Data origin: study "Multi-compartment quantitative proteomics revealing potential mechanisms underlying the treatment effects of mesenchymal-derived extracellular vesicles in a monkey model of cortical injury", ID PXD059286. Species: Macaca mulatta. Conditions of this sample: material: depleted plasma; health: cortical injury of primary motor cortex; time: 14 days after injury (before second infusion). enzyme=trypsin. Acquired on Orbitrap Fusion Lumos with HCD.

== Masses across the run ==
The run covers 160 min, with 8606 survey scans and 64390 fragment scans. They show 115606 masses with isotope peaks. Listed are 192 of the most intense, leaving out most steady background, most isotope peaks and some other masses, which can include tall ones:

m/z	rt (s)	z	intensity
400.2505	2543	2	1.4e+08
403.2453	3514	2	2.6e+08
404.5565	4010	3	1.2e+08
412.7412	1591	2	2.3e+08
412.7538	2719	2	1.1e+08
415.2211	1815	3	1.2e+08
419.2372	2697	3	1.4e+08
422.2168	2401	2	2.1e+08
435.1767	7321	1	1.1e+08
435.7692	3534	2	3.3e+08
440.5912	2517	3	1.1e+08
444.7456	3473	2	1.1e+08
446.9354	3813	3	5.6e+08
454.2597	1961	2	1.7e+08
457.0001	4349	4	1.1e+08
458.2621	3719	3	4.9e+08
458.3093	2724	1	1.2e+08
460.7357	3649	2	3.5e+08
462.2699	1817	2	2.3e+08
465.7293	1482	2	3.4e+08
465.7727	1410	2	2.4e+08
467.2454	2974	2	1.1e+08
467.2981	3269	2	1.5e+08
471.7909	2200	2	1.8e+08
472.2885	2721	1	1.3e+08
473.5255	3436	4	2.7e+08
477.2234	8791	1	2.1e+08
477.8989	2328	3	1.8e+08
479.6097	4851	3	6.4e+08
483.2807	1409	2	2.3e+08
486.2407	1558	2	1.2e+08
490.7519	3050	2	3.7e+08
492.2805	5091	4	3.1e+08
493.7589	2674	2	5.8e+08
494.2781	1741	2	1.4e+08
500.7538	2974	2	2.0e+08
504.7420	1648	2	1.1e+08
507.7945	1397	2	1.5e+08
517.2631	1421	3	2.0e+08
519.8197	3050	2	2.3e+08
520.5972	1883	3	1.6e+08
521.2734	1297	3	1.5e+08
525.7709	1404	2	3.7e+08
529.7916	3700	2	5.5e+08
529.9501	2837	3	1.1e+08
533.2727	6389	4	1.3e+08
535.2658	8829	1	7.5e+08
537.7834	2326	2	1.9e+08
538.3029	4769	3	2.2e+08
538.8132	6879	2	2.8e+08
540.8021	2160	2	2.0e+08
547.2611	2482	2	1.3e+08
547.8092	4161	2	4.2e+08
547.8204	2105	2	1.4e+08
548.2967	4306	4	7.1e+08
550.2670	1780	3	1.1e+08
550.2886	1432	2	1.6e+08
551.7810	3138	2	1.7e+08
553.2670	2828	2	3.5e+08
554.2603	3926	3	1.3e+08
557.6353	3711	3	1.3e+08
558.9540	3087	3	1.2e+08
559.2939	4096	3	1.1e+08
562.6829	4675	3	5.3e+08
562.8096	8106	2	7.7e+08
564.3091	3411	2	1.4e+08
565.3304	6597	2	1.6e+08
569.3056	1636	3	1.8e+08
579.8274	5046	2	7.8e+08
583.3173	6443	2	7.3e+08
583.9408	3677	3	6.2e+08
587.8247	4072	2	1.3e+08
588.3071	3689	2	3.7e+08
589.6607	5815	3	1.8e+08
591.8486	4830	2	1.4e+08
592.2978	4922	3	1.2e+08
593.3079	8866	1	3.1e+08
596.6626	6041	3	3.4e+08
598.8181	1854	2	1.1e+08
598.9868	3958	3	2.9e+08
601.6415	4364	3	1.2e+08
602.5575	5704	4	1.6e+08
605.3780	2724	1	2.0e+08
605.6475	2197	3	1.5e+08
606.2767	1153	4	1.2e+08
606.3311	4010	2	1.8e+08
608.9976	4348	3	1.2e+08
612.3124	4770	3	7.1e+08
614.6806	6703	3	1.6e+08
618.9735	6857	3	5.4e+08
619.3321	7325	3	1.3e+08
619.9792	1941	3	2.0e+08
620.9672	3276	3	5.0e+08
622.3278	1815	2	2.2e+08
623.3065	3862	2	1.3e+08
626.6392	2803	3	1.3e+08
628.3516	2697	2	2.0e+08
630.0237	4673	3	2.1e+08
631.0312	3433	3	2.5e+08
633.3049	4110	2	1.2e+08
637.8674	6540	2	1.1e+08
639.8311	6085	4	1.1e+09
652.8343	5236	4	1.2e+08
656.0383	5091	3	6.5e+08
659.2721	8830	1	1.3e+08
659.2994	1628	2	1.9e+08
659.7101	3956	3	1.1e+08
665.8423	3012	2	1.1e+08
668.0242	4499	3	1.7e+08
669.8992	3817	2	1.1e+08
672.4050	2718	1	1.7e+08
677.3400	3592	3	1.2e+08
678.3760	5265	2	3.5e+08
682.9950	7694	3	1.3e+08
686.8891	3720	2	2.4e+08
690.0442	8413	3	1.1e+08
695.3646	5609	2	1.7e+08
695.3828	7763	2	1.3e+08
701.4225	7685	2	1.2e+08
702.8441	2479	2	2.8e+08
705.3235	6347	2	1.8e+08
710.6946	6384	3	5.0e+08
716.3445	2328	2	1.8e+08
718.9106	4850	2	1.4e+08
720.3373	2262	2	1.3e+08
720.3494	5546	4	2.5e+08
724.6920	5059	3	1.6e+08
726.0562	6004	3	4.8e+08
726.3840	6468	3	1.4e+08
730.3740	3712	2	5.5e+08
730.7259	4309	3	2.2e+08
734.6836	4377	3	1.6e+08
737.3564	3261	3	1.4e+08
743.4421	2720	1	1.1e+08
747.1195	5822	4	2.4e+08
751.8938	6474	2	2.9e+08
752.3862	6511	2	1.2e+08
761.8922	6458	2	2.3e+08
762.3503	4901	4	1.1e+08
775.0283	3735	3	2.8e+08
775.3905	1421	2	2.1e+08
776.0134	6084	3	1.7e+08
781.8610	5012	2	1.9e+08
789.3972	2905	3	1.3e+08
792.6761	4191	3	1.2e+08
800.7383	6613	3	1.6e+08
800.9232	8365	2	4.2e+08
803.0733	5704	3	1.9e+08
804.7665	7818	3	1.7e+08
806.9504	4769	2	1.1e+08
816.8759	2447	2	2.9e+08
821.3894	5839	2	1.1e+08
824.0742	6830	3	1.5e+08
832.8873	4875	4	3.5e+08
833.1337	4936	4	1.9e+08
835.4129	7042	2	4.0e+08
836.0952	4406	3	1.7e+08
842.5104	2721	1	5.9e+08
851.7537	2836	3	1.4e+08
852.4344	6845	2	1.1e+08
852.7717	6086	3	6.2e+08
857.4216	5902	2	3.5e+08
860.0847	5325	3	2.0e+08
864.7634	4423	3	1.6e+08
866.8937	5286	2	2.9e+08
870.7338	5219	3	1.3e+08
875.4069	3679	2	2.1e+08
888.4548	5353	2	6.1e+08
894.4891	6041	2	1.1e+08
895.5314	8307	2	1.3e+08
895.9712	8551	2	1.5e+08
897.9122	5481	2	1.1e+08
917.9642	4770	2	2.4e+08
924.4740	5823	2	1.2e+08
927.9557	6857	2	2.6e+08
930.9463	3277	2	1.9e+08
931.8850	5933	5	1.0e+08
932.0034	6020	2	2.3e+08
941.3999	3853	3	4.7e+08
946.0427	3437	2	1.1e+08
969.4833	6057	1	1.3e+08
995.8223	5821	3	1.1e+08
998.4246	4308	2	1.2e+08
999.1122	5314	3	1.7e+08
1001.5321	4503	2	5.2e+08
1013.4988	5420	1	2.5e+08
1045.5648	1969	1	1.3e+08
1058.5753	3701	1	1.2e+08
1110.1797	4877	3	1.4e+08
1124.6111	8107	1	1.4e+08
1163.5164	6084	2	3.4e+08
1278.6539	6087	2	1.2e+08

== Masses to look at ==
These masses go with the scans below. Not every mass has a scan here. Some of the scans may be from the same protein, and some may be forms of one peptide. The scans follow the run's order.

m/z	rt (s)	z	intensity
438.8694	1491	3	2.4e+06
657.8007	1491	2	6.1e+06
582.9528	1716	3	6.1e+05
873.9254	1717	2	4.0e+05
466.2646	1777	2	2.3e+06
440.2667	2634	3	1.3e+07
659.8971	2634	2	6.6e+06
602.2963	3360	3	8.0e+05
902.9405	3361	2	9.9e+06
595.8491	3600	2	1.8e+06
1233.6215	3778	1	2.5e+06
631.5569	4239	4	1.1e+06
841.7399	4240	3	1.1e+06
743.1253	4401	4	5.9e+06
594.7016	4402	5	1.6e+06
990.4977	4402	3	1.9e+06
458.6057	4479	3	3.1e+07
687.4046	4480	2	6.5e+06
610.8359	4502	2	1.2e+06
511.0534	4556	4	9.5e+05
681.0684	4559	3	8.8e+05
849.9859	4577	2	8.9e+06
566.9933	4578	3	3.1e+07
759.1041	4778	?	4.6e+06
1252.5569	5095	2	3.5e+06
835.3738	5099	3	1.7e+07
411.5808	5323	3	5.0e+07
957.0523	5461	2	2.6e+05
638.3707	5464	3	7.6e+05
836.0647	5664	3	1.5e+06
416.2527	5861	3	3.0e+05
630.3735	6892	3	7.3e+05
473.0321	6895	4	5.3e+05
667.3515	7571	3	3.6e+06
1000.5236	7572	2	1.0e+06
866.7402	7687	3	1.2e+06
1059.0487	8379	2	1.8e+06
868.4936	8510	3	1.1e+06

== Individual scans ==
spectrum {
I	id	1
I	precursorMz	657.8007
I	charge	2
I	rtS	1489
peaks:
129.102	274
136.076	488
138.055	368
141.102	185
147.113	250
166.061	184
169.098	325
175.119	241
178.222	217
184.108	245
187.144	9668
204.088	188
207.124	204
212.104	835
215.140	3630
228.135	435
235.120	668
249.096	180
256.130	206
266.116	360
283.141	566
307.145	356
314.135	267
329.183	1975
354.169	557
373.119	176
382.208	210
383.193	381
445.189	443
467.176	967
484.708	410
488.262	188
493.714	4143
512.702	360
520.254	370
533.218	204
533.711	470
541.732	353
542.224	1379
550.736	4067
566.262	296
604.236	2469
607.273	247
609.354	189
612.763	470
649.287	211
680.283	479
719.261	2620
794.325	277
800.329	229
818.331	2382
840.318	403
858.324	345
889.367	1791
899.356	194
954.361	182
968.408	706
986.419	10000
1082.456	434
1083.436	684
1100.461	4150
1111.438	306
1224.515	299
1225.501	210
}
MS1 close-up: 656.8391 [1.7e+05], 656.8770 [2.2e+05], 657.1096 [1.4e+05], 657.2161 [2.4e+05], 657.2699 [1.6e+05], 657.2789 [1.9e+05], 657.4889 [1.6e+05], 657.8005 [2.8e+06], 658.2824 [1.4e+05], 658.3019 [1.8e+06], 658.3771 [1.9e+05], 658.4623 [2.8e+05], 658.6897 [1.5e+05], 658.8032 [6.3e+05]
Proposed peptides:
1. TINPAVDHC(cam)C(cam)K 99%
Annotation: 129.10 -> y1-H2O, 141.10 -> int. PA-CO, 147.11 -> y1, 169.10 -> int. PA, 184.11 -> int. NP-CO, 187.14 -> a2, 212.10 -> int. NP, 215.14 -> b2, 228.14 -> int. IN, 283.14 -> int. NPA, 307.15 -> y2, 329.18 -> b3, 382.21 -> int. NPAV, 383.19 -> int. PAVD, 445.19 -> y7++, 467.18 -> y3, 484.71 -> y8-H2O++, 493.71 -> y8++, 520.25 -> int. PAVDH, 541.73 -> y9-H2O++, 542.22 -> y9-NH3++, 550.74 -> y9++, 604.24 -> y4, 607.27 -> y10++, 649.29 -> parent-NH3++, 680.28 -> int. PAVDHC(cam), 719.26 -> y5, 818.33 -> y6, 889.37 -> y7, 968.41 -> y8-H2O, 986.42 -> y8, 1082.46 -> y9-H2O, 1083.44 -> y9-NH3, 1100.46 -> y9

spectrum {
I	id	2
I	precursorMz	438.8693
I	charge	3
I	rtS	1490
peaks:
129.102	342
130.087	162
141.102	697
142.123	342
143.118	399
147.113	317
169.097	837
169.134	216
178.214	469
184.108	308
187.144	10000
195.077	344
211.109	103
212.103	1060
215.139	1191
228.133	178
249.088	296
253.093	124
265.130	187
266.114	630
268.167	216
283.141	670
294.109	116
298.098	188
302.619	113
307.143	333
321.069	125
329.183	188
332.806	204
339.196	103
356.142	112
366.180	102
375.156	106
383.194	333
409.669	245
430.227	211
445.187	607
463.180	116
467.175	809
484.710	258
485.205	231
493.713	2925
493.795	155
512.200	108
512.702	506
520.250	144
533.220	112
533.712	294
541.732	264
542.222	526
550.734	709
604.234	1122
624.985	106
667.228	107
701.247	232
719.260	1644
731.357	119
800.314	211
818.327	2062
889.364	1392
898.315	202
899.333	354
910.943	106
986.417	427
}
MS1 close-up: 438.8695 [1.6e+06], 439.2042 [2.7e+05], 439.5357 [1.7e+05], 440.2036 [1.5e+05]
The same neutral mass as scan 1, in a different charge state and at about the same time. The peaks in common include that scan's y4, y5, y6, y7, y7++, y8, y8++ and y9++.
Proposed peptides:
1. TINPAVDHC(cam)C(cam)K 99%
Annotation: 129.10 -> y1-H2O, 130.09 -> y1-NH3, 141.10 -> int. PA-CO, 147.11 -> y1, 169.10 -> int. PA, 184.11 -> int. NP-CO, 187.14 -> a2, 212.10 -> int. NP, 215.14 -> b2, 228.13 -> int. IN, 253.09 -> int. DH, 268.17 -> int. PAV, 283.14 -> int. NPA, 294.11 -> y4-NH3++, 298.10 -> int. HC(cam), 302.62 -> y4++, 307.14 -> y2, 321.07 -> int. C(cam)C(cam), 329.18 -> b3, 383.19 -> int. PAVD, 409.67 -> y6++, 445.19 -> y7++, 467.18 -> y3, 484.71 -> y8-H2O++, 493.71 -> y8++, 520.25 -> int. PAVDH, 541.73 -> y9-H2O++, 542.22 -> y9-NH3++, 550.73 -> y9++, 604.23 -> y4, 701.25 -> y5-H2O, 719.26 -> y5, 800.31 -> y6-H2O, 818.33 -> y6, 889.36 -> y7, 986.42 -> y8

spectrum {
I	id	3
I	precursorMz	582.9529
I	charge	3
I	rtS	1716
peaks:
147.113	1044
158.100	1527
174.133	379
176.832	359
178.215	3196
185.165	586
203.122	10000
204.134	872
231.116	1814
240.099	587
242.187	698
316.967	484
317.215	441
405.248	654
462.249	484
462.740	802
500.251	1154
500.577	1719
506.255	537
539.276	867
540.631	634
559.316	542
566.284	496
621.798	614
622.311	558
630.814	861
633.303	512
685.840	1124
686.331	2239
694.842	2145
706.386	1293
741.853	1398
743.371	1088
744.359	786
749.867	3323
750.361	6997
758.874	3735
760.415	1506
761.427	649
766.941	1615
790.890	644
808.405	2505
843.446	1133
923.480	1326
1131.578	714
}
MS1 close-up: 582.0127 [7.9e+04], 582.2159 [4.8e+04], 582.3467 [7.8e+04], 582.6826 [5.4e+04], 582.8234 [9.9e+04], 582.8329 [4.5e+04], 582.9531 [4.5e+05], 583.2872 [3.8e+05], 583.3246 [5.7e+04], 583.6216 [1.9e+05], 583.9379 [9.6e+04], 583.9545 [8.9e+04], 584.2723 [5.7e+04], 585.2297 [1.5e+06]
Proposed peptides:
1. MVQQEC(cam)KHFQNLGK 99%
Annotation: 147.11 -> y1, 203.12 -> a2, 204.13 -> y2, 231.12 -> b2, 317.22 -> y3, 559.32 -> y5, 566.28 -> y9++, 621.80 -> y10-H2O++, 630.81 -> y10++, 685.84 -> y11-H2O++, 686.33 -> y11-NH3++, 694.84 -> y11++, 706.39 -> y6, 749.87 -> y12-H2O++, 750.36 -> y12-NH3++, 758.87 -> y12++, 808.41 -> y13++, 843.45 -> y7, 1131.58 -> y9

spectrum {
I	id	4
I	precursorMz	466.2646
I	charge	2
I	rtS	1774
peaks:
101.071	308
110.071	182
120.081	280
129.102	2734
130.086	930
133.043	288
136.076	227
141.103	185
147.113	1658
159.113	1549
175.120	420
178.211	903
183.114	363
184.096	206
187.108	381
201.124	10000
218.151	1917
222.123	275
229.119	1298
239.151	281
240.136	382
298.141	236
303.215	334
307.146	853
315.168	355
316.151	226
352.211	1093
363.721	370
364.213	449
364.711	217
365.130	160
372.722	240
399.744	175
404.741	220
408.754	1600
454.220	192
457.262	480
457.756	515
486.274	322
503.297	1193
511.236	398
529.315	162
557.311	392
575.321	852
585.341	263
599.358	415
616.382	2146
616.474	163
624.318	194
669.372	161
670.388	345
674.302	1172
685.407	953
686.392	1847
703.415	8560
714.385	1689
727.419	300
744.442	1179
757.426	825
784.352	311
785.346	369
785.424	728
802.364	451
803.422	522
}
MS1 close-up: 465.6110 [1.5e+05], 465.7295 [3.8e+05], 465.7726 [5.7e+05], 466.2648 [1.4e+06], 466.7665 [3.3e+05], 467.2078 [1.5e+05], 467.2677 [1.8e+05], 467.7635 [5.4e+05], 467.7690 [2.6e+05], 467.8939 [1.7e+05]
Proposed peptides:
1. DLSLREAK 99%
Annotation: 129.10 -> y1-H2O, 130.09 -> y1-NH3, 147.11 -> y1, 201.12 -> a2, 218.15 -> y2, 229.12 -> b2, 298.14 -> b3-H2O, 316.15 -> b3, 352.21 -> y6++, 399.74 -> y7-H2O++, 408.75 -> y7++, 457.26 -> parent-H2O++, 457.76 -> parent-NH3++, 486.27 -> y4-NH3, 503.30 -> y4, 585.34 -> b5, 599.36 -> y5-NH3, 616.38 -> y5, 685.41 -> y6-H2O, 686.39 -> y6-NH3, 703.42 -> y6, 714.39 -> b6, 757.43 -> a7, 785.42 -> b7
Likely interfering peptide: KQYGFC(cam)K [z=2] - 307.15 -> y2, 511.24 -> y4, 624.32 -> b5, 674.30 -> y5, 784.35 -> b6, 802.36 -> y6

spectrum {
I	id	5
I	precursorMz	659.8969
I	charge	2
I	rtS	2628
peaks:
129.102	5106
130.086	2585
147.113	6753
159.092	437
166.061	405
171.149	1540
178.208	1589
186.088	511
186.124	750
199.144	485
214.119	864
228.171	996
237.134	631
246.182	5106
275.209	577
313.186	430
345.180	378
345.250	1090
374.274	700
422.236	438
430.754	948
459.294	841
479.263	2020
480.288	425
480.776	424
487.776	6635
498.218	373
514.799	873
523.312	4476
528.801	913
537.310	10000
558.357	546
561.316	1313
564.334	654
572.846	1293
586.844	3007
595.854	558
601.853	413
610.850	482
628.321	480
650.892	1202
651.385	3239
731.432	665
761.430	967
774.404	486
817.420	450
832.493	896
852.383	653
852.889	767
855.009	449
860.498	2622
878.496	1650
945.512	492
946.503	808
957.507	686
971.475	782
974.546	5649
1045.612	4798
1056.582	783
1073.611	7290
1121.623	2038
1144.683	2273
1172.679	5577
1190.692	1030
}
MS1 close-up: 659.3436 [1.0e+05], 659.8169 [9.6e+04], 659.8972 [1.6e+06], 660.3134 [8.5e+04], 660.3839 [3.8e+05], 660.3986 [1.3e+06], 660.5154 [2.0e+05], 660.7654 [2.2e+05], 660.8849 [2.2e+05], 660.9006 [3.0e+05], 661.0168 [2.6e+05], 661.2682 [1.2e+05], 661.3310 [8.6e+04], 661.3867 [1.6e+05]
Proposed peptides:
1. KTDRFLVNVVK 99%
Annotation: 129.10 -> y1-H2O, 130.09 -> y1-NH3, 147.11 -> y1, 186.12 -> int. VN-CO, 214.12 -> int. VN, 228.17 -> y2-H2O, 246.18 -> y2, 313.19 -> int. VNV, 345.18 -> b3, 345.25 -> y3, 422.24 -> b7-NH3++, 430.75 -> b7++, 459.29 -> y4, 479.26 -> b8-NH3++, 487.78 -> b8++, 528.80 -> b9-NH3++, 537.31 -> b9++, 558.36 -> y5, 586.84 -> b10++, 595.85 -> y10++, 650.89 -> parent-H2O++, 651.39 -> parent-NH3++, 761.43 -> b6, 860.50 -> b7, 957.51 -> b8-NH3, 974.55 -> b8, 1045.61 -> a9, 1056.58 -> b9-NH3, 1073.61 -> b9, 1144.68 -> a10, 1172.68 -> b10, 1190.69 -> y10
Likely interfering peptide: VVDKFLEDVKK [z=2] - 199.14 -> b2, 275.21 -> y2, 374.27 -> y3, 731.43 -> y6, 878.50 -> y7, 1121.62 -> y9

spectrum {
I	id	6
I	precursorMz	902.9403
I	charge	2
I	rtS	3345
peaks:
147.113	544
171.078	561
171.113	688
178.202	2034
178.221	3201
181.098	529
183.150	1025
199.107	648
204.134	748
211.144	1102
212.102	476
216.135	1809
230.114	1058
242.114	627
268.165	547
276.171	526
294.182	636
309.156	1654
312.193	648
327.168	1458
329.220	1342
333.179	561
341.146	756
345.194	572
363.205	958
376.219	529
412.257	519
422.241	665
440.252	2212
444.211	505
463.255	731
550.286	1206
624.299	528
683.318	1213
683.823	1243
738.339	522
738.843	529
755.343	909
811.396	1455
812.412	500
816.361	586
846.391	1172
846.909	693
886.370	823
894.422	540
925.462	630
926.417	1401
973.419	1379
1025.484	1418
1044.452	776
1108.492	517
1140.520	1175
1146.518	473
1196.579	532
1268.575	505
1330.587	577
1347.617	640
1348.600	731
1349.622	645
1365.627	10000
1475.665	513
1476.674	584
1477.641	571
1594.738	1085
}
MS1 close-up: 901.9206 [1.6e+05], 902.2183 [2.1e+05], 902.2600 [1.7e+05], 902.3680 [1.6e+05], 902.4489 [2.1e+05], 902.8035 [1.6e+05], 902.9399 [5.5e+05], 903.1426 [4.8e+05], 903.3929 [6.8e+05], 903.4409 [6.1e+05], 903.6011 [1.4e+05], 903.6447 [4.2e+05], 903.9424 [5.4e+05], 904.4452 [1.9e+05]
Proposed peptides:
1. LPTQPQDVDNFSSTQK 99%
Annotation: 147.11 -> y1, 171.11 -> int. PT-CO, 181.10 -> int. PT-H2O, 183.15 -> a2, 199.11 -> int. PT, 211.14 -> b2, 212.10 -> int. TQ-H2O, 230.11 -> int. TQ, 294.18 -> b3-H2O, 309.16 -> int. PTQ-H2O, 312.19 -> b3, 327.17 -> int. PTQ, 341.15 -> int. PQD, 376.22 -> y3, 412.26 -> a4, 422.24 -> b4-H2O, 440.25 -> b4, 463.26 -> y4, 550.29 -> y5, 683.32 -> y12++, 683.82 -> y12++ 13C, 738.34 -> y13-H2O++, 738.84 -> y13-H2O++ 13C, 811.40 -> y7, 846.39 -> y15++, 894.42 -> parent-NH3++, 926.42 -> y8, 1025.48 -> y9, 1140.52 -> y10, 1268.58 -> y11, 1347.62 -> y12-H2O, 1348.60 -> y12-NH3, 1365.63 -> y12, 1475.67 -> y13-H2O, 1476.67 -> y13-NH3, 1594.74 -> y14

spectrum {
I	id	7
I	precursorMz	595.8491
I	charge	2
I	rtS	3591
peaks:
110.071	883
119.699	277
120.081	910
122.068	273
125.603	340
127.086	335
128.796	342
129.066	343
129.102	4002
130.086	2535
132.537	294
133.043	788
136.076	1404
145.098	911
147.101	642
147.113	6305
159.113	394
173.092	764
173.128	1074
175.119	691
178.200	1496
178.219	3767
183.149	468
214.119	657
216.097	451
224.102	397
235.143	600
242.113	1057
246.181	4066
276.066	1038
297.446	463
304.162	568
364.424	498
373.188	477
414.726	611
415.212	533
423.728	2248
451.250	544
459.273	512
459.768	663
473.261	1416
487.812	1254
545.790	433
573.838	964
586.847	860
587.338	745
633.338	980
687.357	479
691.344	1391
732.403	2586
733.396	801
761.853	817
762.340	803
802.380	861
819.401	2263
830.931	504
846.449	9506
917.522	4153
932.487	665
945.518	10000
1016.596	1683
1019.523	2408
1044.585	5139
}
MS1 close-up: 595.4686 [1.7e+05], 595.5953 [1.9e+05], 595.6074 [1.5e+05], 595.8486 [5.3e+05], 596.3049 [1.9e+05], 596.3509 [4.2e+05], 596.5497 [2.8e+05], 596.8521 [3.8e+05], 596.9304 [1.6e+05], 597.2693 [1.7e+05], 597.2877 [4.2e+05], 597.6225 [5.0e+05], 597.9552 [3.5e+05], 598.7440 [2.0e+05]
Relative to scan 5, this peptide measures about 128.10 Da lighter. Recurring here: scan 5's y1 and y2. Moved by the same mass, divided by the ion's charge: scan 5's b6 to 633.34 (b5 here), b7 to 732.40 (b6 here), b8 to 846.45 (b7 here), b8++ to 423.73 (b7++ here), b9 to 945.52 (b8 here).
Proposed peptides:
1. TDRFLVNVVK 99%
Annotation: 120.08 -> F immonium, 129.10 -> y1-H2O, 130.09 -> y1-NH3, 147.11 -> y1, 214.12 -> int. VN, 246.18 -> y2, 414.73 -> b7-H2O++, 415.21 -> b7-NH3++, 423.73 -> b7++, 473.26 -> b8++, 487.81 -> y8++, 586.85 -> parent-H2O++, 587.34 -> parent-NH3++, 633.34 -> b5, 732.40 -> b6, 846.45 -> b7, 917.52 -> a8, 945.52 -> b8, 1016.60 -> a9, 1044.59 -> b9

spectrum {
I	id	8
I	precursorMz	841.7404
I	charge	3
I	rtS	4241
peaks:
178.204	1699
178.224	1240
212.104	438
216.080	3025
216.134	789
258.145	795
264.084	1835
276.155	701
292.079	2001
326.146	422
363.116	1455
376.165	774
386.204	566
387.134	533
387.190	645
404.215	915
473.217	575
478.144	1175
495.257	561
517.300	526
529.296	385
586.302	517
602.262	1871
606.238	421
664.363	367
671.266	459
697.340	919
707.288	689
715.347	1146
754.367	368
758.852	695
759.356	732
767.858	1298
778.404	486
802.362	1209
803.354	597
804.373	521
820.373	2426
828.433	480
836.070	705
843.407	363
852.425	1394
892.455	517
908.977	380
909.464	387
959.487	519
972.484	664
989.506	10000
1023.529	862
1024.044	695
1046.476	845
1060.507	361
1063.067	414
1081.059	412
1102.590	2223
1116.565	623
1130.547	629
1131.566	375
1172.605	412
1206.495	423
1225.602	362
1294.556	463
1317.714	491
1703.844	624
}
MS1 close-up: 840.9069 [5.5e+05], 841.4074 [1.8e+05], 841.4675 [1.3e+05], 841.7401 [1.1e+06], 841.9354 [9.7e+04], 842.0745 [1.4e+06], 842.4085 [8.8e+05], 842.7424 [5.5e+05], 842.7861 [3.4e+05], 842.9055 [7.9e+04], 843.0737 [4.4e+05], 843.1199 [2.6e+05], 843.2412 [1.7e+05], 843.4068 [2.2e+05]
Proposed peptides:
1. C(cam)MADKTLPEC(cam)SKLPNNFLQEK 99%
Annotation: 212.10 -> int. PN, 216.13 -> int. SK, 258.15 -> y2-H2O, 264.08 -> a2, 276.16 -> y2, 292.08 -> b2, 326.15 -> int. PNN, 363.12 -> b3, 376.17 -> int. C(cam)SK, 386.20 -> y3-H2O, 387.13 -> int. PEC(cam), 387.19 -> y3-NH3, 404.22 -> y3, 473.22 -> int. PNNF, 478.14 -> b4, 495.26 -> y8++, 517.30 -> y4, 586.30 -> int. PNNFL, 602.26 -> int. PEC(cam)SK, 606.24 -> b5, 664.36 -> y5, 707.29 -> b6, 715.35 -> int. PEC(cam)SKL, 758.85 -> b13-H2O++, 759.36 -> b13-NH3++, 767.86 -> b13++, 778.40 -> y6, 802.36 -> b7-H2O, 803.35 -> b7-NH3, 820.37 -> b7, 836.07 -> parent-NH3+++, 852.43 -> y14++, 892.46 -> y7, 908.98 -> y15++, 959.49 -> y16++, 972.48 -> y8-NH3, 989.51 -> y8, 1023.53 -> y17++, 1046.48 -> b9, 1060.51 -> b18++, 1081.06 -> y18++, 1102.59 -> y9, 1116.57 -> y19++, 1206.50 -> b10, 1317.71 -> y11, 1703.84 -> y14

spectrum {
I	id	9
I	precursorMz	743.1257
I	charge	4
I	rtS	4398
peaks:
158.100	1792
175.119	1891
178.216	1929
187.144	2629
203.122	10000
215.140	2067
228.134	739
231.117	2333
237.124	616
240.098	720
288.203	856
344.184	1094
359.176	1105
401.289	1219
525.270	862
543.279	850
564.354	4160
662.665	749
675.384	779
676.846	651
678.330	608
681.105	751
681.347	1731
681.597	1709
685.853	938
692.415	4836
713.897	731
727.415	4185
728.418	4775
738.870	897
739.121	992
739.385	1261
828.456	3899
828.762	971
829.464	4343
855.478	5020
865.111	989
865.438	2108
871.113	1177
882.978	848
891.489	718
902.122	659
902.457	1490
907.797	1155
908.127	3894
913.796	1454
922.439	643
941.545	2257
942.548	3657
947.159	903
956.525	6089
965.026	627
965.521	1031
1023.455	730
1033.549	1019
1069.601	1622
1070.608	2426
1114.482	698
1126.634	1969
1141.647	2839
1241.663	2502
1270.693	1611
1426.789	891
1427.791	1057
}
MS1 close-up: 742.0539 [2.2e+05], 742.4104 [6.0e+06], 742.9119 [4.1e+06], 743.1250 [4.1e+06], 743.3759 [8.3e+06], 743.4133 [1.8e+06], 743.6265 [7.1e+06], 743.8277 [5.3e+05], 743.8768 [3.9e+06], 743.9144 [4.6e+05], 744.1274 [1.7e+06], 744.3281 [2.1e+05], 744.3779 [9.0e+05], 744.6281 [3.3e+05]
Proposed peptides:
1. MVQQEC(cam)KHFQNLGKDGLTYQYLIR 99%
Annotation: 175.12 -> y1, 187.14 -> int. LT-CO, 203.12 -> a2, 215.14 -> int. LT, 228.13 -> int. VQ, 231.12 -> b2, 288.20 -> y2, 359.18 -> b3, 401.29 -> y3, 564.35 -> y4, 675.38 -> y5-NH3, 692.42 -> y5, 713.90 -> y12++, 738.87 -> parent-NH3++++, 739.12 -> parent-NH3++++ 13C, 855.48 -> y6, 871.11 -> y21+++, 882.98 -> y15-NH3++, 891.49 -> y15++, 913.80 -> y22+++, 922.44 -> b15++, 956.53 -> y7, 965.03 -> y16++, 965.52 -> y16++ 13C, 1023.46 -> b8-H2O, 1033.55 -> y17++, 1069.60 -> y8, 1126.63 -> y9, 1241.66 -> y10, 1426.79 -> y12, 1427.79 -> y12 13C

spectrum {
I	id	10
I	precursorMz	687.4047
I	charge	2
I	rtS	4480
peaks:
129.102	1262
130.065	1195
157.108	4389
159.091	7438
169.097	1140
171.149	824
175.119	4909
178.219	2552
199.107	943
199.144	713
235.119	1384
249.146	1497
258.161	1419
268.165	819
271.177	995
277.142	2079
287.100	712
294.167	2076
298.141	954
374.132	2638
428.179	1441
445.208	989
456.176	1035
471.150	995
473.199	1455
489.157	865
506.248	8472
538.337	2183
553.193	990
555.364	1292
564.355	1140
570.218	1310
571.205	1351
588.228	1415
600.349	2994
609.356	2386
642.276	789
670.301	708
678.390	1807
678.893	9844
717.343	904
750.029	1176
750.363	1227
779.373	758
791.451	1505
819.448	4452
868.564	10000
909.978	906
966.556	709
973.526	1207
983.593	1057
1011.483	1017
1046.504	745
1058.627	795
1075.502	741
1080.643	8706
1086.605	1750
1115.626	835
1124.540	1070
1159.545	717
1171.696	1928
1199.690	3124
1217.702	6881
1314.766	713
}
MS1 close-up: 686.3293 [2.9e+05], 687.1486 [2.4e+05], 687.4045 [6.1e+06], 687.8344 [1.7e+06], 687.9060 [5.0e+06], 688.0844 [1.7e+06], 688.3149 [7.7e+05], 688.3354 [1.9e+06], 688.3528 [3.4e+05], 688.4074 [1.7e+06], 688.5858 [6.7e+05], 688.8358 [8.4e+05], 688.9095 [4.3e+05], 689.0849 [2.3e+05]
Proposed peptides:
1. RHPDLSIPGLLR 99%
Annotation: 157.11 -> y1-H2O, 175.12 -> y1, 235.12 -> int. HP, 268.17 -> int. IPG, 271.18 -> y2-NH3, 277.14 -> b2-NH3, 294.17 -> b2, 506.25 -> b4, 538.34 -> y5-NH3, 555.36 -> y5, 600.35 -> b11++, 609.36 -> y11++, 678.89 -> parent-NH3++, 791.45 -> a7, 819.45 -> b7, 868.56 -> y8, 966.56 -> y9-NH3, 973.53 -> b9, 983.59 -> y9, 1080.64 -> y10, 1086.61 -> b10, 1171.70 -> a11, 1199.69 -> b11, 1217.70 -> y11

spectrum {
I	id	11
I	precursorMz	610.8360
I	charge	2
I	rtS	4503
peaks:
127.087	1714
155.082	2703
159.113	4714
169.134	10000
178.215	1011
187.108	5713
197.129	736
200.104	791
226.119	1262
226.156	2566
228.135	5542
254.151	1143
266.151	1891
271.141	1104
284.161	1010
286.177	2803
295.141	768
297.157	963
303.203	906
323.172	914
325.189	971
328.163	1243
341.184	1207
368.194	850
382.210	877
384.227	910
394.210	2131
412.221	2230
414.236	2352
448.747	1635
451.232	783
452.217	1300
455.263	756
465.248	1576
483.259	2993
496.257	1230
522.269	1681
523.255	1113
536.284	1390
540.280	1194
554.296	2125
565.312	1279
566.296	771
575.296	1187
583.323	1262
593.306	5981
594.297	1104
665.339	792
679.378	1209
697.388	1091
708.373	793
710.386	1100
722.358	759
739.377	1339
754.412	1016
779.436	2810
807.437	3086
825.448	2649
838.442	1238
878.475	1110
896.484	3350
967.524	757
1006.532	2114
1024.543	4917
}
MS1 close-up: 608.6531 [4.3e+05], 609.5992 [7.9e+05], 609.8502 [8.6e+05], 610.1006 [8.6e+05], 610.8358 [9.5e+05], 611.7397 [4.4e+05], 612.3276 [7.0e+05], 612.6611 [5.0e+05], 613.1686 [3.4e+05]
Proposed peptides: no peptide assigned

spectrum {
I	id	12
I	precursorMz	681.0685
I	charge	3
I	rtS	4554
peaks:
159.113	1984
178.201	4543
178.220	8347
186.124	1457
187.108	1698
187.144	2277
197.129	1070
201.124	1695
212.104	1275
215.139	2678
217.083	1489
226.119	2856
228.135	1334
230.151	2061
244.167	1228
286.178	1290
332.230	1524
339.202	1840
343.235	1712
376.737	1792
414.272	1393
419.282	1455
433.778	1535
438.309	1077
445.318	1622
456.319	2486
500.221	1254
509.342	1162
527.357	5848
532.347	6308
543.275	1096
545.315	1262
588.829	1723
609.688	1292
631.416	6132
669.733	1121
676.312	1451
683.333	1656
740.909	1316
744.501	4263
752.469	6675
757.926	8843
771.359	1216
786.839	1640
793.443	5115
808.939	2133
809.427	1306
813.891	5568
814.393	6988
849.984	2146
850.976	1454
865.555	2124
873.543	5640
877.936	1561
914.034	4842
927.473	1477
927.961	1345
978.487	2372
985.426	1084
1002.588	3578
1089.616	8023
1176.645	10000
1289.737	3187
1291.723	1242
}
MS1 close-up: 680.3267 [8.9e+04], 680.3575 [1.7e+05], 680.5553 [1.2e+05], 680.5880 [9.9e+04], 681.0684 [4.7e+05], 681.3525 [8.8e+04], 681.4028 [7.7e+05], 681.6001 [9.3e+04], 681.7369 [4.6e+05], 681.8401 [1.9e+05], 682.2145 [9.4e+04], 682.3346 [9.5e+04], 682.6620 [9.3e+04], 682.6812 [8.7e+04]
Proposed peptides:
1. LTKIAPQLSSEELVSLGKK 99%
Annotation: 159.11 -> int. VS-CO, 186.12 -> int. GK, 187.11 -> int. VS, 187.14 -> a2, 197.13 -> b2-H2O, 201.12 -> int. LS, 215.14 -> b2, 217.08 -> int. SE, 226.12 -> int. PQ, 230.15 -> int. TK, 332.23 -> y3, 339.20 -> int. PQL, 343.24 -> b3, 376.74 -> b7++, 414.27 -> int. TKIA, 438.31 -> b4-H2O, 445.32 -> y4, 456.32 -> b4, 509.34 -> b5-H2O, 527.36 -> b5, 532.35 -> y5, 545.32 -> y10++, 588.83 -> y11++, 609.69 -> y17+++, 631.42 -> y6, 744.50 -> y7, 752.47 -> b7, 757.93 -> y14++, 793.44 -> y15++, 849.98 -> y16++, 865.56 -> b8, 873.54 -> y8, 914.03 -> y17++, 1002.59 -> y9, 1089.62 -> y10, 1176.65 -> y11, 1289.74 -> y12

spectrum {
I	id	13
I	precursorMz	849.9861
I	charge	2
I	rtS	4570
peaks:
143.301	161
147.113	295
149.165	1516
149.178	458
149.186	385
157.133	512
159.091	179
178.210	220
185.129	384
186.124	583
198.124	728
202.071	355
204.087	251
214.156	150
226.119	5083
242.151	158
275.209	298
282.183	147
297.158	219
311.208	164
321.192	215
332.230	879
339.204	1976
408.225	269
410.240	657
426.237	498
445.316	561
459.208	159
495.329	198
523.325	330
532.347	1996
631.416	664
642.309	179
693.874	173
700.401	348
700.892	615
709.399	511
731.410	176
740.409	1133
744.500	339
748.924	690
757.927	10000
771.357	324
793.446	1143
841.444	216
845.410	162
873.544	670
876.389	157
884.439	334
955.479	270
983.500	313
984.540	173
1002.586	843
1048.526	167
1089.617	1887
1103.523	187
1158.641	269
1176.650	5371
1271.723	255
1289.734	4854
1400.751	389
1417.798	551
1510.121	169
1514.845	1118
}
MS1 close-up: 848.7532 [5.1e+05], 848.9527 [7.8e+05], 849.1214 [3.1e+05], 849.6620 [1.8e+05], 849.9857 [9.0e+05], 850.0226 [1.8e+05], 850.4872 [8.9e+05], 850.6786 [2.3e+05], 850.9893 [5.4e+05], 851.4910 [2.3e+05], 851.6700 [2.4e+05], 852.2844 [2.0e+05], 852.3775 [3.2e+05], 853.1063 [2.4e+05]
Relative to scan 12, this peptide measures about 342.23 Da lighter. Recurring here: scan 12's y7, y8, y9, y10, y11, y12, y14++ and y15++. Moved by the same mass: that scan's b5 to 185.13 (b2 here), b7 to 410.24 (b4 here), b8 to 523.33 (b5 here).
Proposed peptides:
1. IAPQLSSEELVSLGKK 99%
Annotation: 147.11 -> y1, 157.13 -> a2, 185.13 -> b2, 186.12 -> int. GK, 198.12 -> int. PQ-CO, 214.16 -> int. QL-CO, 226.12 -> int. PQ, 242.15 -> int. QL, 275.21 -> y2, 282.18 -> b3, 297.16 -> int. APQ, 332.23 -> y3, 339.20 -> int. PQL, 410.24 -> b4, 426.24 -> int. PQLS, 445.32 -> y4, 459.21 -> int. SEEL, 495.33 -> a5, 523.33 -> b5, 532.35 -> y5, 631.42 -> y6, 642.31 -> int. PQLSSE, 700.40 -> y13-H2O++, 700.89 -> y13-NH3++, 709.40 -> y13++, 744.50 -> y7, 748.92 -> y14-H2O++, 757.93 -> y14++, 793.45 -> y15++, 873.54 -> y8, 955.48 -> b9, 1002.59 -> y9, 1089.62 -> y10, 1158.64 -> y11-H2O, 1176.65 -> y11, 1271.72 -> y12-H2O, 1289.73 -> y12, 1417.80 -> y13, 1514.85 -> y14

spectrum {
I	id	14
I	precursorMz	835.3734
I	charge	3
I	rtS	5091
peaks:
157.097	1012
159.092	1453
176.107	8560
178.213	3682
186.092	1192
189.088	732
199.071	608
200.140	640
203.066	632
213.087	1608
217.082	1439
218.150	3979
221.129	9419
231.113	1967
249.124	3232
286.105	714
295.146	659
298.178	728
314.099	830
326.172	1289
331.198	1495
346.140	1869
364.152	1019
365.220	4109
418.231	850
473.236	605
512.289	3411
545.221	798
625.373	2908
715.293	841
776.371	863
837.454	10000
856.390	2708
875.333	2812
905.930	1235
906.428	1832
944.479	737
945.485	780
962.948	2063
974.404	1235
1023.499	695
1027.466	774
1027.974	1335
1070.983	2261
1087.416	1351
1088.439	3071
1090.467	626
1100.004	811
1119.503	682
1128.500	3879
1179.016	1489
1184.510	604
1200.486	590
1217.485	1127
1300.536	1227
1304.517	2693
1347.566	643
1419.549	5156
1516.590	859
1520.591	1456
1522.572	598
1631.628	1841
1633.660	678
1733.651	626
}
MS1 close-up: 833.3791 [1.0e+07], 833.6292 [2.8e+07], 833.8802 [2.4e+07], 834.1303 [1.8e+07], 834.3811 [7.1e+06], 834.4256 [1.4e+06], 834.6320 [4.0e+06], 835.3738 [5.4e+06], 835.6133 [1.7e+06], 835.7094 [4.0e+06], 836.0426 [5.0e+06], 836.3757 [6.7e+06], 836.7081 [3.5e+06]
Proposed peptides:
1. FTDSENVC(cam)QERDADPDIFFAK 99%
Annotation: 189.09 -> int. TD-CO, 199.07 -> int. TD-H2O, 200.14 -> y2-H2O, 203.07 -> int. DS, 213.09 -> int. DP, 217.08 -> int. TD, 218.15 -> y2, 221.13 -> a2, 231.11 -> b2-H2O, 249.12 -> b2, 295.15 -> int. FF, 326.17 -> int. PDI, 346.14 -> b3-H2O, 364.15 -> b3, 365.22 -> y3, 512.29 -> y4, 625.37 -> y5, 776.37 -> y13++, 837.45 -> y7, 856.39 -> y14++, 905.93 -> y15++, 906.43 -> y15++ 13C, 962.95 -> y16++, 1027.47 -> y17++, 1027.97 -> y17++ 13C, 1070.98 -> y18++, 1119.50 -> y19-H2O++, 1128.50 -> y19++, 1179.02 -> y20++

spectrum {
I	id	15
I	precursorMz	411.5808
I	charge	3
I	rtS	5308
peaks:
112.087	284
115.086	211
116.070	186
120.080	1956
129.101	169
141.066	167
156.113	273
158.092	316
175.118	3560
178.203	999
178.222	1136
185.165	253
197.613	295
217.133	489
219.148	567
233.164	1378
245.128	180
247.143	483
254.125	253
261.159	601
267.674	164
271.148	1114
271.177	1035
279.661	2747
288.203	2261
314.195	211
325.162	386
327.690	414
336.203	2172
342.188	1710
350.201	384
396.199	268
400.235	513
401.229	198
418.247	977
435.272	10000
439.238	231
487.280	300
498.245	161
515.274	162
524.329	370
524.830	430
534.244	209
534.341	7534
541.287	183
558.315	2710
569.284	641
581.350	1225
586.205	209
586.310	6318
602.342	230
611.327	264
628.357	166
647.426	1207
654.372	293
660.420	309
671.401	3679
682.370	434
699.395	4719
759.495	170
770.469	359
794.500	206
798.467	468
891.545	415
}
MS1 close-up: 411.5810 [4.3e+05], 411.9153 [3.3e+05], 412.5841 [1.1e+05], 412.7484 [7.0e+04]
Proposed peptides:
1. ANRPFLVFIR 99%
Annotation: 112.09 -> R-NH3 immonium, 120.08 -> F immonium, 158.09 -> a2, 175.12 -> y1, 217.13 -> int. PF-CO, 219.15 -> int. VF-CO, 233.16 -> int. FL-CO, 245.13 -> int. PF, 247.14 -> int. VF, 261.16 -> int. FL, 267.67 -> y4++, 271.18 -> y2-NH3, 288.20 -> y2, 314.20 -> a3, 325.16 -> b3-NH3, 342.19 -> b3, 350.20 -> b6++, 401.23 -> int. RPF, 418.25 -> y3-NH3, 435.27 -> y3, 439.24 -> b4, 515.27 -> int. NRPF, 524.33 -> y8++, 524.83 -> y8++ 13C, 534.34 -> y4, 558.32 -> a5, 569.28 -> b5-NH3, 581.35 -> y9++, 586.31 -> b5, 647.43 -> y5, 671.40 -> a6, 682.37 -> b6-NH3, 699.40 -> b6, 770.47 -> a7, 794.50 -> y6, 798.47 -> b7, 891.55 -> y7

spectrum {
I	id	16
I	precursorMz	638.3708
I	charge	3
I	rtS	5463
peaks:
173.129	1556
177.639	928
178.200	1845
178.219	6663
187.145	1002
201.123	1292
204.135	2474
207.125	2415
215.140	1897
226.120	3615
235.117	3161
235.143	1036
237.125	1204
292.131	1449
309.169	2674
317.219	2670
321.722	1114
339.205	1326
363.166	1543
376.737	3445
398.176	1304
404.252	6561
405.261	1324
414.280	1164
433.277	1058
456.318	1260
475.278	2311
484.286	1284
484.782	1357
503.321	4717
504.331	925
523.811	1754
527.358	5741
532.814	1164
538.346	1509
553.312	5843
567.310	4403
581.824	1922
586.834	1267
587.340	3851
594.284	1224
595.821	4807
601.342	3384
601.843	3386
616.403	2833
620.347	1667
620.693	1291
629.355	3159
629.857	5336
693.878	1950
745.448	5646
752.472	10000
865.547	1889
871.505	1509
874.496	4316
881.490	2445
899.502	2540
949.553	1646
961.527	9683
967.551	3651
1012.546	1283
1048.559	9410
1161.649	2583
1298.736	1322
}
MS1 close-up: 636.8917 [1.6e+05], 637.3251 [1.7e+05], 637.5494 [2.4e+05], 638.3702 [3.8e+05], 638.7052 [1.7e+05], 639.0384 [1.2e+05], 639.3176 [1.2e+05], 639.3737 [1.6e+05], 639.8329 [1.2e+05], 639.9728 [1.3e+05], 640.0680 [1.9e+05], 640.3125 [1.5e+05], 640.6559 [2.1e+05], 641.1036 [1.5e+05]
Relative to scan 12, this peptide measures about 128.09 Da lighter. Recurring here: scan 12's b2, b4, b5, b7, b7++ and b8. Shifted by that mass: scan 12's y3 to 204.14 (y2 here), y4 to 317.22 (y3 here), y5 to 404.25 (y4 here), y6 to 503.32 (y5 here), y7 to 616.40 (y6 here).
Proposed peptides:
1. LTKIAPQLSSEELVSLGK 99%
Annotation: 173.13 -> int. LS-CO, 187.15 -> a2, 201.12 -> int. LS, 204.14 -> y2, 215.14 -> b2, 226.12 -> int. PQ, 317.22 -> y3, 339.21 -> int. PQL, 376.74 -> b7++, 404.25 -> y4, 433.28 -> b8++, 456.32 -> b4, 503.32 -> y5, 527.36 -> b5, 616.40 -> y6, 693.88 -> y13++, 745.45 -> y7, 752.47 -> b7, 865.55 -> b8, 874.50 -> y8, 961.53 -> y9, 1048.56 -> y10, 1161.65 -> y11

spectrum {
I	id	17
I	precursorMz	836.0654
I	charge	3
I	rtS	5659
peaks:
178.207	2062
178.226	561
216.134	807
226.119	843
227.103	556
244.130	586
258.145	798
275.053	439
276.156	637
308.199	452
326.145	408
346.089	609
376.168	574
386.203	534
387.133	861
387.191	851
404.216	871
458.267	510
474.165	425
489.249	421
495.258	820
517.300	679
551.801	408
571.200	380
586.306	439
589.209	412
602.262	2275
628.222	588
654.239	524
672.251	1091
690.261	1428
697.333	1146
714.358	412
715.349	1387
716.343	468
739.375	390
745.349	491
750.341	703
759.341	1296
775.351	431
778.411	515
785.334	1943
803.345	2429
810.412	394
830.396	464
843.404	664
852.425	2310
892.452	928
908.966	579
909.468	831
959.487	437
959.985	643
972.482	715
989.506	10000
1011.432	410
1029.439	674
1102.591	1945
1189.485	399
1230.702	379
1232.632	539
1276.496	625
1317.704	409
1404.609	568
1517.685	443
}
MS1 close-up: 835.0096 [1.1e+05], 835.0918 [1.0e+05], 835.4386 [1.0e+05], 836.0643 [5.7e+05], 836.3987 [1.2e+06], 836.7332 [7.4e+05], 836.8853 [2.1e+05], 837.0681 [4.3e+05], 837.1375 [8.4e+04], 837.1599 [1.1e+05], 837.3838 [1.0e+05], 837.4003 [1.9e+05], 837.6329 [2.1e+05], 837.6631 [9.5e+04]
Against scan 8, the neutral mass is about 17.03 Da lighter. Recurring here: scan 8's y7, y8, y8++, y9, y11, y14++, y15++ and y16++. Moved by the same mass: scan 8's b2 to 275.05, b3 to 346.09, b5 to 589.21, b6 to 690.26, b7 to 803.35.
Proposed peptides:
1. C(pyrocam)MADKTLPEC(cam)SKLPNNFLQEK 75%
Annotation: 216.13 -> int. SK, 227.10 -> int. PE, 244.13 -> int. DK, 258.15 -> y2-H2O, 275.05 -> b2, 276.16 -> y2, 326.15 -> int. PNN, 346.09 -> b3, 376.17 -> int. C(cam)SK, 386.20 -> y3-H2O, 387.13 -> int. PEC(cam), 387.19 -> y3-NH3, 404.22 -> y3, 474.17 -> int. PEC(cam)S, 489.25 -> int. C(cam)SKL, 495.26 -> y8++, 517.30 -> y4, 551.80 -> y9++, 571.20 -> b5-H2O, 589.21 -> b5, 602.26 -> int. PEC(cam)SK, 672.25 -> b6-H2O, 690.26 -> b6, 714.36 -> int. PNNFLQ, 715.35 -> int. PEC(cam)SKL, 739.38 -> y12++, 750.34 -> b13-H2O++, 759.34 -> b13++, 775.35 -> a7, 778.41 -> y6, 785.33 -> b7-H2O, 803.35 -> b7, 830.40 -> parent-NH3+++, 852.43 -> y14++, 892.45 -> y7, 908.97 -> y15++, 909.47 -> y15++ 13C, 959.49 -> y16++, 959.99 -> y16++ 13C, 972.48 -> y8-NH3, 989.51 -> y8, 1011.43 -> b9-H2O, 1029.44 -> b9, 1102.59 -> y9, 1189.49 -> b10, 1276.50 -> b11, 1317.70 -> y11, 1404.61 -> b12, 1517.69 -> b13

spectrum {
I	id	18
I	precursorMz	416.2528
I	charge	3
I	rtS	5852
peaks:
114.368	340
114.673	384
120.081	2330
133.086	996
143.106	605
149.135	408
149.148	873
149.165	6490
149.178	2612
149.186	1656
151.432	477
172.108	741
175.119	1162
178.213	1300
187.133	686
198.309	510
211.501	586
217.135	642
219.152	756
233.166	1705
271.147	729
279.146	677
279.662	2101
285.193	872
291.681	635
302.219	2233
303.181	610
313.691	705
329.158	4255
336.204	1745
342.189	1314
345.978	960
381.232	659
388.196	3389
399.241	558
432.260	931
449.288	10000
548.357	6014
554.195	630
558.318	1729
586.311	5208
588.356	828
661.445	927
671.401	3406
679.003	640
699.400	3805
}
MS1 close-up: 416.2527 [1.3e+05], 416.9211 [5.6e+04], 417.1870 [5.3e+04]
Against scan 15, the neutral mass is about 14.02 Da heavier. Shared peaks include that scan's b3, b5 and b6. Moved by the same mass, divided by the ion's charge: that scan's y2 to 302.22, y3 to 449.29, y4 to 548.36, y5 to 661.45, y9++ to 588.36.
Proposed peptides:
1. ANRPFLVFIR(me) 85%
Annotation: 120.08 -> F immonium, 172.11 -> y1-NH3, 285.19 -> y2-NH3, 302.22 -> y2, 342.19 -> b3, 432.26 -> y3-NH3, 449.29 -> y3, 548.36 -> y4, 558.32 -> a5, 586.31 -> b5, 588.36 -> y9++, 661.45 -> y5, 671.40 -> a6, 699.40 -> b6

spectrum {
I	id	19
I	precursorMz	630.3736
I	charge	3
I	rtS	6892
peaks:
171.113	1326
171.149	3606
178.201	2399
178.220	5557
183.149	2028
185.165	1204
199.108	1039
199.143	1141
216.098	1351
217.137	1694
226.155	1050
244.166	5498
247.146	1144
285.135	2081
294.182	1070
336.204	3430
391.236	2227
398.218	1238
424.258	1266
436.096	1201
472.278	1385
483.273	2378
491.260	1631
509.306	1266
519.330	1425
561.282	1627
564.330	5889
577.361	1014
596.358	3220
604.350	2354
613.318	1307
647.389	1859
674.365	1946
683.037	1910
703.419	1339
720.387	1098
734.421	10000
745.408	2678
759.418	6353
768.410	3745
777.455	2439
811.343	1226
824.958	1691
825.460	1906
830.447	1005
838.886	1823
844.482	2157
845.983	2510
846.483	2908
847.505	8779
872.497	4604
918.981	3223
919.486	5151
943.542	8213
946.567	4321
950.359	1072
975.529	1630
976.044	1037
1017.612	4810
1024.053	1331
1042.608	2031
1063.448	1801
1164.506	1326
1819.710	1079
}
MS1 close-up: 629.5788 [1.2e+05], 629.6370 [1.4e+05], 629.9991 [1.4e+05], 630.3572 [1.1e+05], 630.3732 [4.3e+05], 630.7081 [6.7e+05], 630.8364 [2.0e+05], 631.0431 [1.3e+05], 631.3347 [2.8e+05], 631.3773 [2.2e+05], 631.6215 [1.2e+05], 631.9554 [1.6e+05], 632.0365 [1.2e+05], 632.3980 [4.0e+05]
Proposed peptides:
1. VVHFIYIAVLSQKFPK 99%
Annotation: 171.11 -> int. AV, 171.15 -> a2, 199.14 -> b2, 216.10 -> int. SQ, 226.16 -> y2-H2O, 244.17 -> y2, 285.14 -> int. HF, 336.20 -> b3, 391.24 -> y3, 398.22 -> int. HFI, 424.26 -> y7++, 472.28 -> b8++, 483.27 -> b4, 491.26 -> int. SQKF, 509.31 -> y9++, 519.33 -> y4, 561.28 -> int. HFIY, 564.33 -> y14+++, 596.36 -> b5, 647.39 -> y5, 734.42 -> y6, 759.42 -> b6, 777.46 -> y13++, 845.98 -> y14++, 846.48 -> y14++ 13C, 847.51 -> y7, 872.50 -> b7, 943.54 -> b8, 946.57 -> y8, 1017.61 -> y9, 1042.61 -> b9

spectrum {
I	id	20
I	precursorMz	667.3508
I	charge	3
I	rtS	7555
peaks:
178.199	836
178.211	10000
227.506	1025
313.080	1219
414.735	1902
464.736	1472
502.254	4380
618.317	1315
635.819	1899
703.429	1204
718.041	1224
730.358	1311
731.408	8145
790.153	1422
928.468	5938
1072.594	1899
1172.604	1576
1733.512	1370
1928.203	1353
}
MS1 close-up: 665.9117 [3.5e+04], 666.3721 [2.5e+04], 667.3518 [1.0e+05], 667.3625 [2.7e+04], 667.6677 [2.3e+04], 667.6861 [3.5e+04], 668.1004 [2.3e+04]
Proposed peptides:
1. KADVGFLPPFPTLDPEEK 90%
Annotation: 414.74 -> b8++, 464.74 -> y8++, 502.25 -> y4, 618.32 -> b6, 730.36 -> y6, 731.41 -> b7, 928.47 -> y8, 1072.59 -> b10, 1172.60 -> y10

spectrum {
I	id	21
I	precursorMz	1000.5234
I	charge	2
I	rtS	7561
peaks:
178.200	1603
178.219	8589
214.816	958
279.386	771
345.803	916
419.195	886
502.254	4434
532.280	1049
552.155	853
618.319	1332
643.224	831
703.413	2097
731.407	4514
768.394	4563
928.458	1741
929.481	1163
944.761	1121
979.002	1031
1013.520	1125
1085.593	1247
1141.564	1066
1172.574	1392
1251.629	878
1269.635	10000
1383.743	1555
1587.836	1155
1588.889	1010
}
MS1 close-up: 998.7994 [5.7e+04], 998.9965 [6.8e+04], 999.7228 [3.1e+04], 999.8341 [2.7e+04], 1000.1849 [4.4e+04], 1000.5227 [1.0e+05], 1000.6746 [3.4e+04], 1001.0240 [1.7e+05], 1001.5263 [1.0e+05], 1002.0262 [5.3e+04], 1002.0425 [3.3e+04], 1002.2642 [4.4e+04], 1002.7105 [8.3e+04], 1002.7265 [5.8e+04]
The same neutral mass as scan 20, at another charge and at about the same time. The peaks in common include scan 20's b6, b7, y4 and y8.
Proposed peptides:
1. KADVGFLPPFPTLDPEEK 90%
Annotation: 502.25 -> y4, 618.32 -> b6, 703.41 -> a7, 731.41 -> b7, 928.46 -> y8, 1172.57 -> y10, 1251.63 -> y11-H2O, 1269.64 -> y11, 1383.74 -> b13

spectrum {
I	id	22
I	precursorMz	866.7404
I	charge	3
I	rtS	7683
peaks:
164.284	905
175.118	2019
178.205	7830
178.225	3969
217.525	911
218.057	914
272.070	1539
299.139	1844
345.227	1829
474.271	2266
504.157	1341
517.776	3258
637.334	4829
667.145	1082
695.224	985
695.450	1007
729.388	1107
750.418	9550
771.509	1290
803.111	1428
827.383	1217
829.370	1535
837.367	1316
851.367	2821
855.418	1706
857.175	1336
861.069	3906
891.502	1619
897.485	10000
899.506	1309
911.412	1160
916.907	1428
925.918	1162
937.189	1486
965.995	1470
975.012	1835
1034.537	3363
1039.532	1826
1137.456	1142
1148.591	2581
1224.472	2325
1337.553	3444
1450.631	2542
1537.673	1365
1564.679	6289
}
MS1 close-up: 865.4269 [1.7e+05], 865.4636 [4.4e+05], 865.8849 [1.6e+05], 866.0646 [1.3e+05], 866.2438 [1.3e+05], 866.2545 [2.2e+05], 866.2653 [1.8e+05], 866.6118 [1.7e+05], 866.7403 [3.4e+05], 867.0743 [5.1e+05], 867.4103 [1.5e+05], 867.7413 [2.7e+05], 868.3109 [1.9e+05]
Proposed peptides:
1. C(cam)QSYESN(-nh3)RESLLNHFLYEVAR 50%
2. C(cam)Q(-nh3)SYESNRESLLNHFLYEVAR 20%
The doubt is over which residue is modified.
Annotation for the first candidate: 175.12 -> y1, 272.07 -> b2-NH3, 345.23 -> y3, 474.27 -> y4, 517.78 -> y8++, 637.33 -> y5, 750.42 -> y6, 851.37 -> b14++, 861.07 -> parent-NH3+++, 897.49 -> y7, 966.00 -> y16++, 1034.54 -> y8, 1148.59 -> y9, 1224.47 -> b10, 1337.55 -> b11, 1450.63 -> b12, 1564.68 -> b13

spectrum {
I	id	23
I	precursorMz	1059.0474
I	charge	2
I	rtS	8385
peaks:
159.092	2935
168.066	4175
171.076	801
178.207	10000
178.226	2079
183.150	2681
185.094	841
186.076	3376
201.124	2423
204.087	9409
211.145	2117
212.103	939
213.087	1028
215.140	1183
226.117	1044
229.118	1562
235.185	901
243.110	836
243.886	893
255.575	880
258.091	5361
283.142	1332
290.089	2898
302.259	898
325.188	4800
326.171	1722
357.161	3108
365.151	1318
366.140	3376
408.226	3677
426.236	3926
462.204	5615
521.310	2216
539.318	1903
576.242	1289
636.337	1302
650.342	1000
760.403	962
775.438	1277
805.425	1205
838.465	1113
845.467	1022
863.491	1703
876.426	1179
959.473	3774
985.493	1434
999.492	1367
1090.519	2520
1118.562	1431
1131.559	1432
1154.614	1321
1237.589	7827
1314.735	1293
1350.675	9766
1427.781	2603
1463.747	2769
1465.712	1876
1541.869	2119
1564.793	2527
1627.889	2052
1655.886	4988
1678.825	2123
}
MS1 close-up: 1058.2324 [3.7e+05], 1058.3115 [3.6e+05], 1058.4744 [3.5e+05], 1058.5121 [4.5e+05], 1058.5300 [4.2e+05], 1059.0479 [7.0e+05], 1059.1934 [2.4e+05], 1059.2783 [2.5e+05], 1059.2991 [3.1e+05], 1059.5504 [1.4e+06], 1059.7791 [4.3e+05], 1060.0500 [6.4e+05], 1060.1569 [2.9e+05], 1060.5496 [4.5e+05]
Proposed peptides:
1. EVPLNTIIFMGRVANPC(cam)VS 99%
Annotation: 201.12 -> a2, 229.12 -> b2, 283.14 -> int. ANP, 325.19 -> int. PLN, 326.17 -> b3, 357.16 -> int. PC(cam)V, 365.15 -> y3, 426.24 -> int. PLNT, 462.20 -> y4, 539.32 -> int. PLNTI, 576.24 -> y5, 636.34 -> b6-H2O, 863.49 -> b8-NH3, 959.47 -> y9, 1090.52 -> y10, 1237.59 -> y11, 1350.68 -> y12, 1463.75 -> y13, 1541.87 -> b14, 1564.79 -> y14, 1655.89 -> b15, 1678.83 -> y15

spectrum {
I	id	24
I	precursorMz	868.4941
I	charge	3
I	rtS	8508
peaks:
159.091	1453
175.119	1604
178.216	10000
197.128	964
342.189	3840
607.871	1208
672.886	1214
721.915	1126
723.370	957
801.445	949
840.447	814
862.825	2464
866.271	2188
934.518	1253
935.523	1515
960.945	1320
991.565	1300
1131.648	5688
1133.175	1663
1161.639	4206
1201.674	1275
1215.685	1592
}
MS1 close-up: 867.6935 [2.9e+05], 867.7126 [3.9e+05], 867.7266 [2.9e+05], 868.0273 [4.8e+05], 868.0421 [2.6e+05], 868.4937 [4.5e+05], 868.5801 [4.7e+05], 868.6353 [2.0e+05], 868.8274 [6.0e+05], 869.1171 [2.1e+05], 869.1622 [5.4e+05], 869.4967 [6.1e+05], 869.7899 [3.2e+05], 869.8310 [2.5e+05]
Proposed peptides:
1. ANRPFLVFIREVPLNTIIFMGR 60%
Annotation: 175.12 -> y1, 197.13 -> int. VP, 342.19 -> b3, 607.87 -> b10++, 721.92 -> b12++, 862.83 -> parent-NH3+++, 934.52 -> b16++, 1131.65 -> y19++, 1161.64 -> y10

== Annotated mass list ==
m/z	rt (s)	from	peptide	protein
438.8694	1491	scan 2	TINPAVDHC(cam)C(cam)K	Alpha-albumin (G7MT38)
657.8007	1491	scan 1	TINPAVDHC(cam)C(cam)K	Alpha-albumin (G7MT38)
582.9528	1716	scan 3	MVQQEC(cam)KHFQNLGK	Alpha-albumin (G7MT38)
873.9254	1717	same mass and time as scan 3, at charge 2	MVQQEC(cam)KHFQNLGK	Alpha-albumin (G7MT38)
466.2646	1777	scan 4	DLSLREAK	Alpha-albumin (G7MT38)
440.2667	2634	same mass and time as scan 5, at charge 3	KTDRFLVNVVK	Alpha-albumin (G7MT38)
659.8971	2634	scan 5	KTDRFLVNVVK	Alpha-albumin (G7MT38)
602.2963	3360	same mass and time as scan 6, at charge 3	LPTQPQDVDNFSSTQK	Alpha-albumin (G7MT38)
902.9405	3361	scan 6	LPTQPQDVDNFSSTQK	Alpha-albumin (G7MT38)
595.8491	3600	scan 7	TDRFLVNVVK	Alpha-albumin (G7MT38)
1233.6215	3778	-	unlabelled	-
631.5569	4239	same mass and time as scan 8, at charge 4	C(cam)MADKTLPEC(cam)SKLPNNFLQEK	Alpha-albumin (G7MT38)
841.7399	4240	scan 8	C(cam)MADKTLPEC(cam)SKLPNNFLQEK	Alpha-albumin (G7MT38)
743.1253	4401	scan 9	MVQQEC(cam)KHFQNLGKDGLTYQYLIR	Alpha-albumin (G7MT38)
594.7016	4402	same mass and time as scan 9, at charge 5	MVQQEC(cam)KHFQNLGKDGLTYQYLIR	Alpha-albumin (G7MT38)
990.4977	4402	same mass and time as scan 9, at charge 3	MVQQEC(cam)KHFQNLGKDGLTYQYLIR	Alpha-albumin (G7MT38)
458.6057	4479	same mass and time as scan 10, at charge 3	RHPDLSIPGLLR	Alpha-albumin (G7MT38)
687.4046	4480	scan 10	RHPDLSIPGLLR	Alpha-albumin (G7MT38)
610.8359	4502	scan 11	unlabelled	-
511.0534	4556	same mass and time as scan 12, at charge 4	LTKIAPQLSSEELVSLGKK	Alpha-albumin (G7MT38)
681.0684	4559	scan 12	LTKIAPQLSSEELVSLGKK	Alpha-albumin (G7MT38)
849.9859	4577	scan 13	IAPQLSSEELVSLGKK	Alpha-albumin (G7MT38)
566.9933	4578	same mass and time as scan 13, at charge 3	IAPQLSSEELVSLGKK	Alpha-albumin (G7MT38)
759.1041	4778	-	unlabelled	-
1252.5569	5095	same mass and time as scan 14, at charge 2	FTDSENVC(cam)QERDADPDIFFAK	Alpha-albumin (G7MT38)
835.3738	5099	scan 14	FTDSENVC(cam)QERDADPDIFFAK	Alpha-albumin (G7MT38)
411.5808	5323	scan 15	ANRPFLVFIR	SERPINC1
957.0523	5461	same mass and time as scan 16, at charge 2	LTKIAPQLSSEELVSLGK	Alpha-albumin (G7MT38)
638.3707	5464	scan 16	LTKIAPQLSSEELVSLGK	Alpha-albumin (G7MT38)
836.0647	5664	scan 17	C(pyrocam)MADKTLPEC(cam)SKLPNNFLQEK (uncertain)	Alpha-albumin (G7MT38), if the peptide is right
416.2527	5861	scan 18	ANRPFLVFIR(me)	SERPINC1
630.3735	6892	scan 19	VVHFIYIAVLSQKFPK	Alpha-albumin (G7MT38)
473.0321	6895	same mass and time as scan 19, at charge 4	VVHFIYIAVLSQKFPK	Alpha-albumin (G7MT38)
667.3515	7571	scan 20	KADVGFLPPFPTLDPEEK	Alpha-albumin (G7MT38)
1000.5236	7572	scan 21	KADVGFLPPFPTLDPEEK	Alpha-albumin (G7MT38)
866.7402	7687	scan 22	C(cam)QSYESN(-nh3)RESLLNHFLYEVAR (only a guess)	Alpha-albumin (G7MT38), if the peptide is right
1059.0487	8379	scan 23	EVPLNTIIFMGRVANPC(cam)VS	SERPINC1
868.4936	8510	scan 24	ANRPFLVFIREVPLNTIIFMGR (uncertain)	SERPINC1, if the peptide is right

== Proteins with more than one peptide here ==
- Scans 1, 2, 3, 4, 5, 6, 7, 8, 9, 10, 12, 13, 14, 16, 19, 20 and 21: 15 peptides of Alpha-albumin (EGK_15801, G7MT38). These scans cover residues 19-34, 74-94, 127-144, 231-246, 322-350, 358-369, 408-450, 487-497 and 543-553 of its 596 residues. Scans 17 and 22 may belong here too.
- Scans 15, 18 and 23: 2 peptides of Antithrombin-III (SERPINC1, A0N066). These scans cover residues 436-464 of its 464 residues. Scan 24 may belong here too.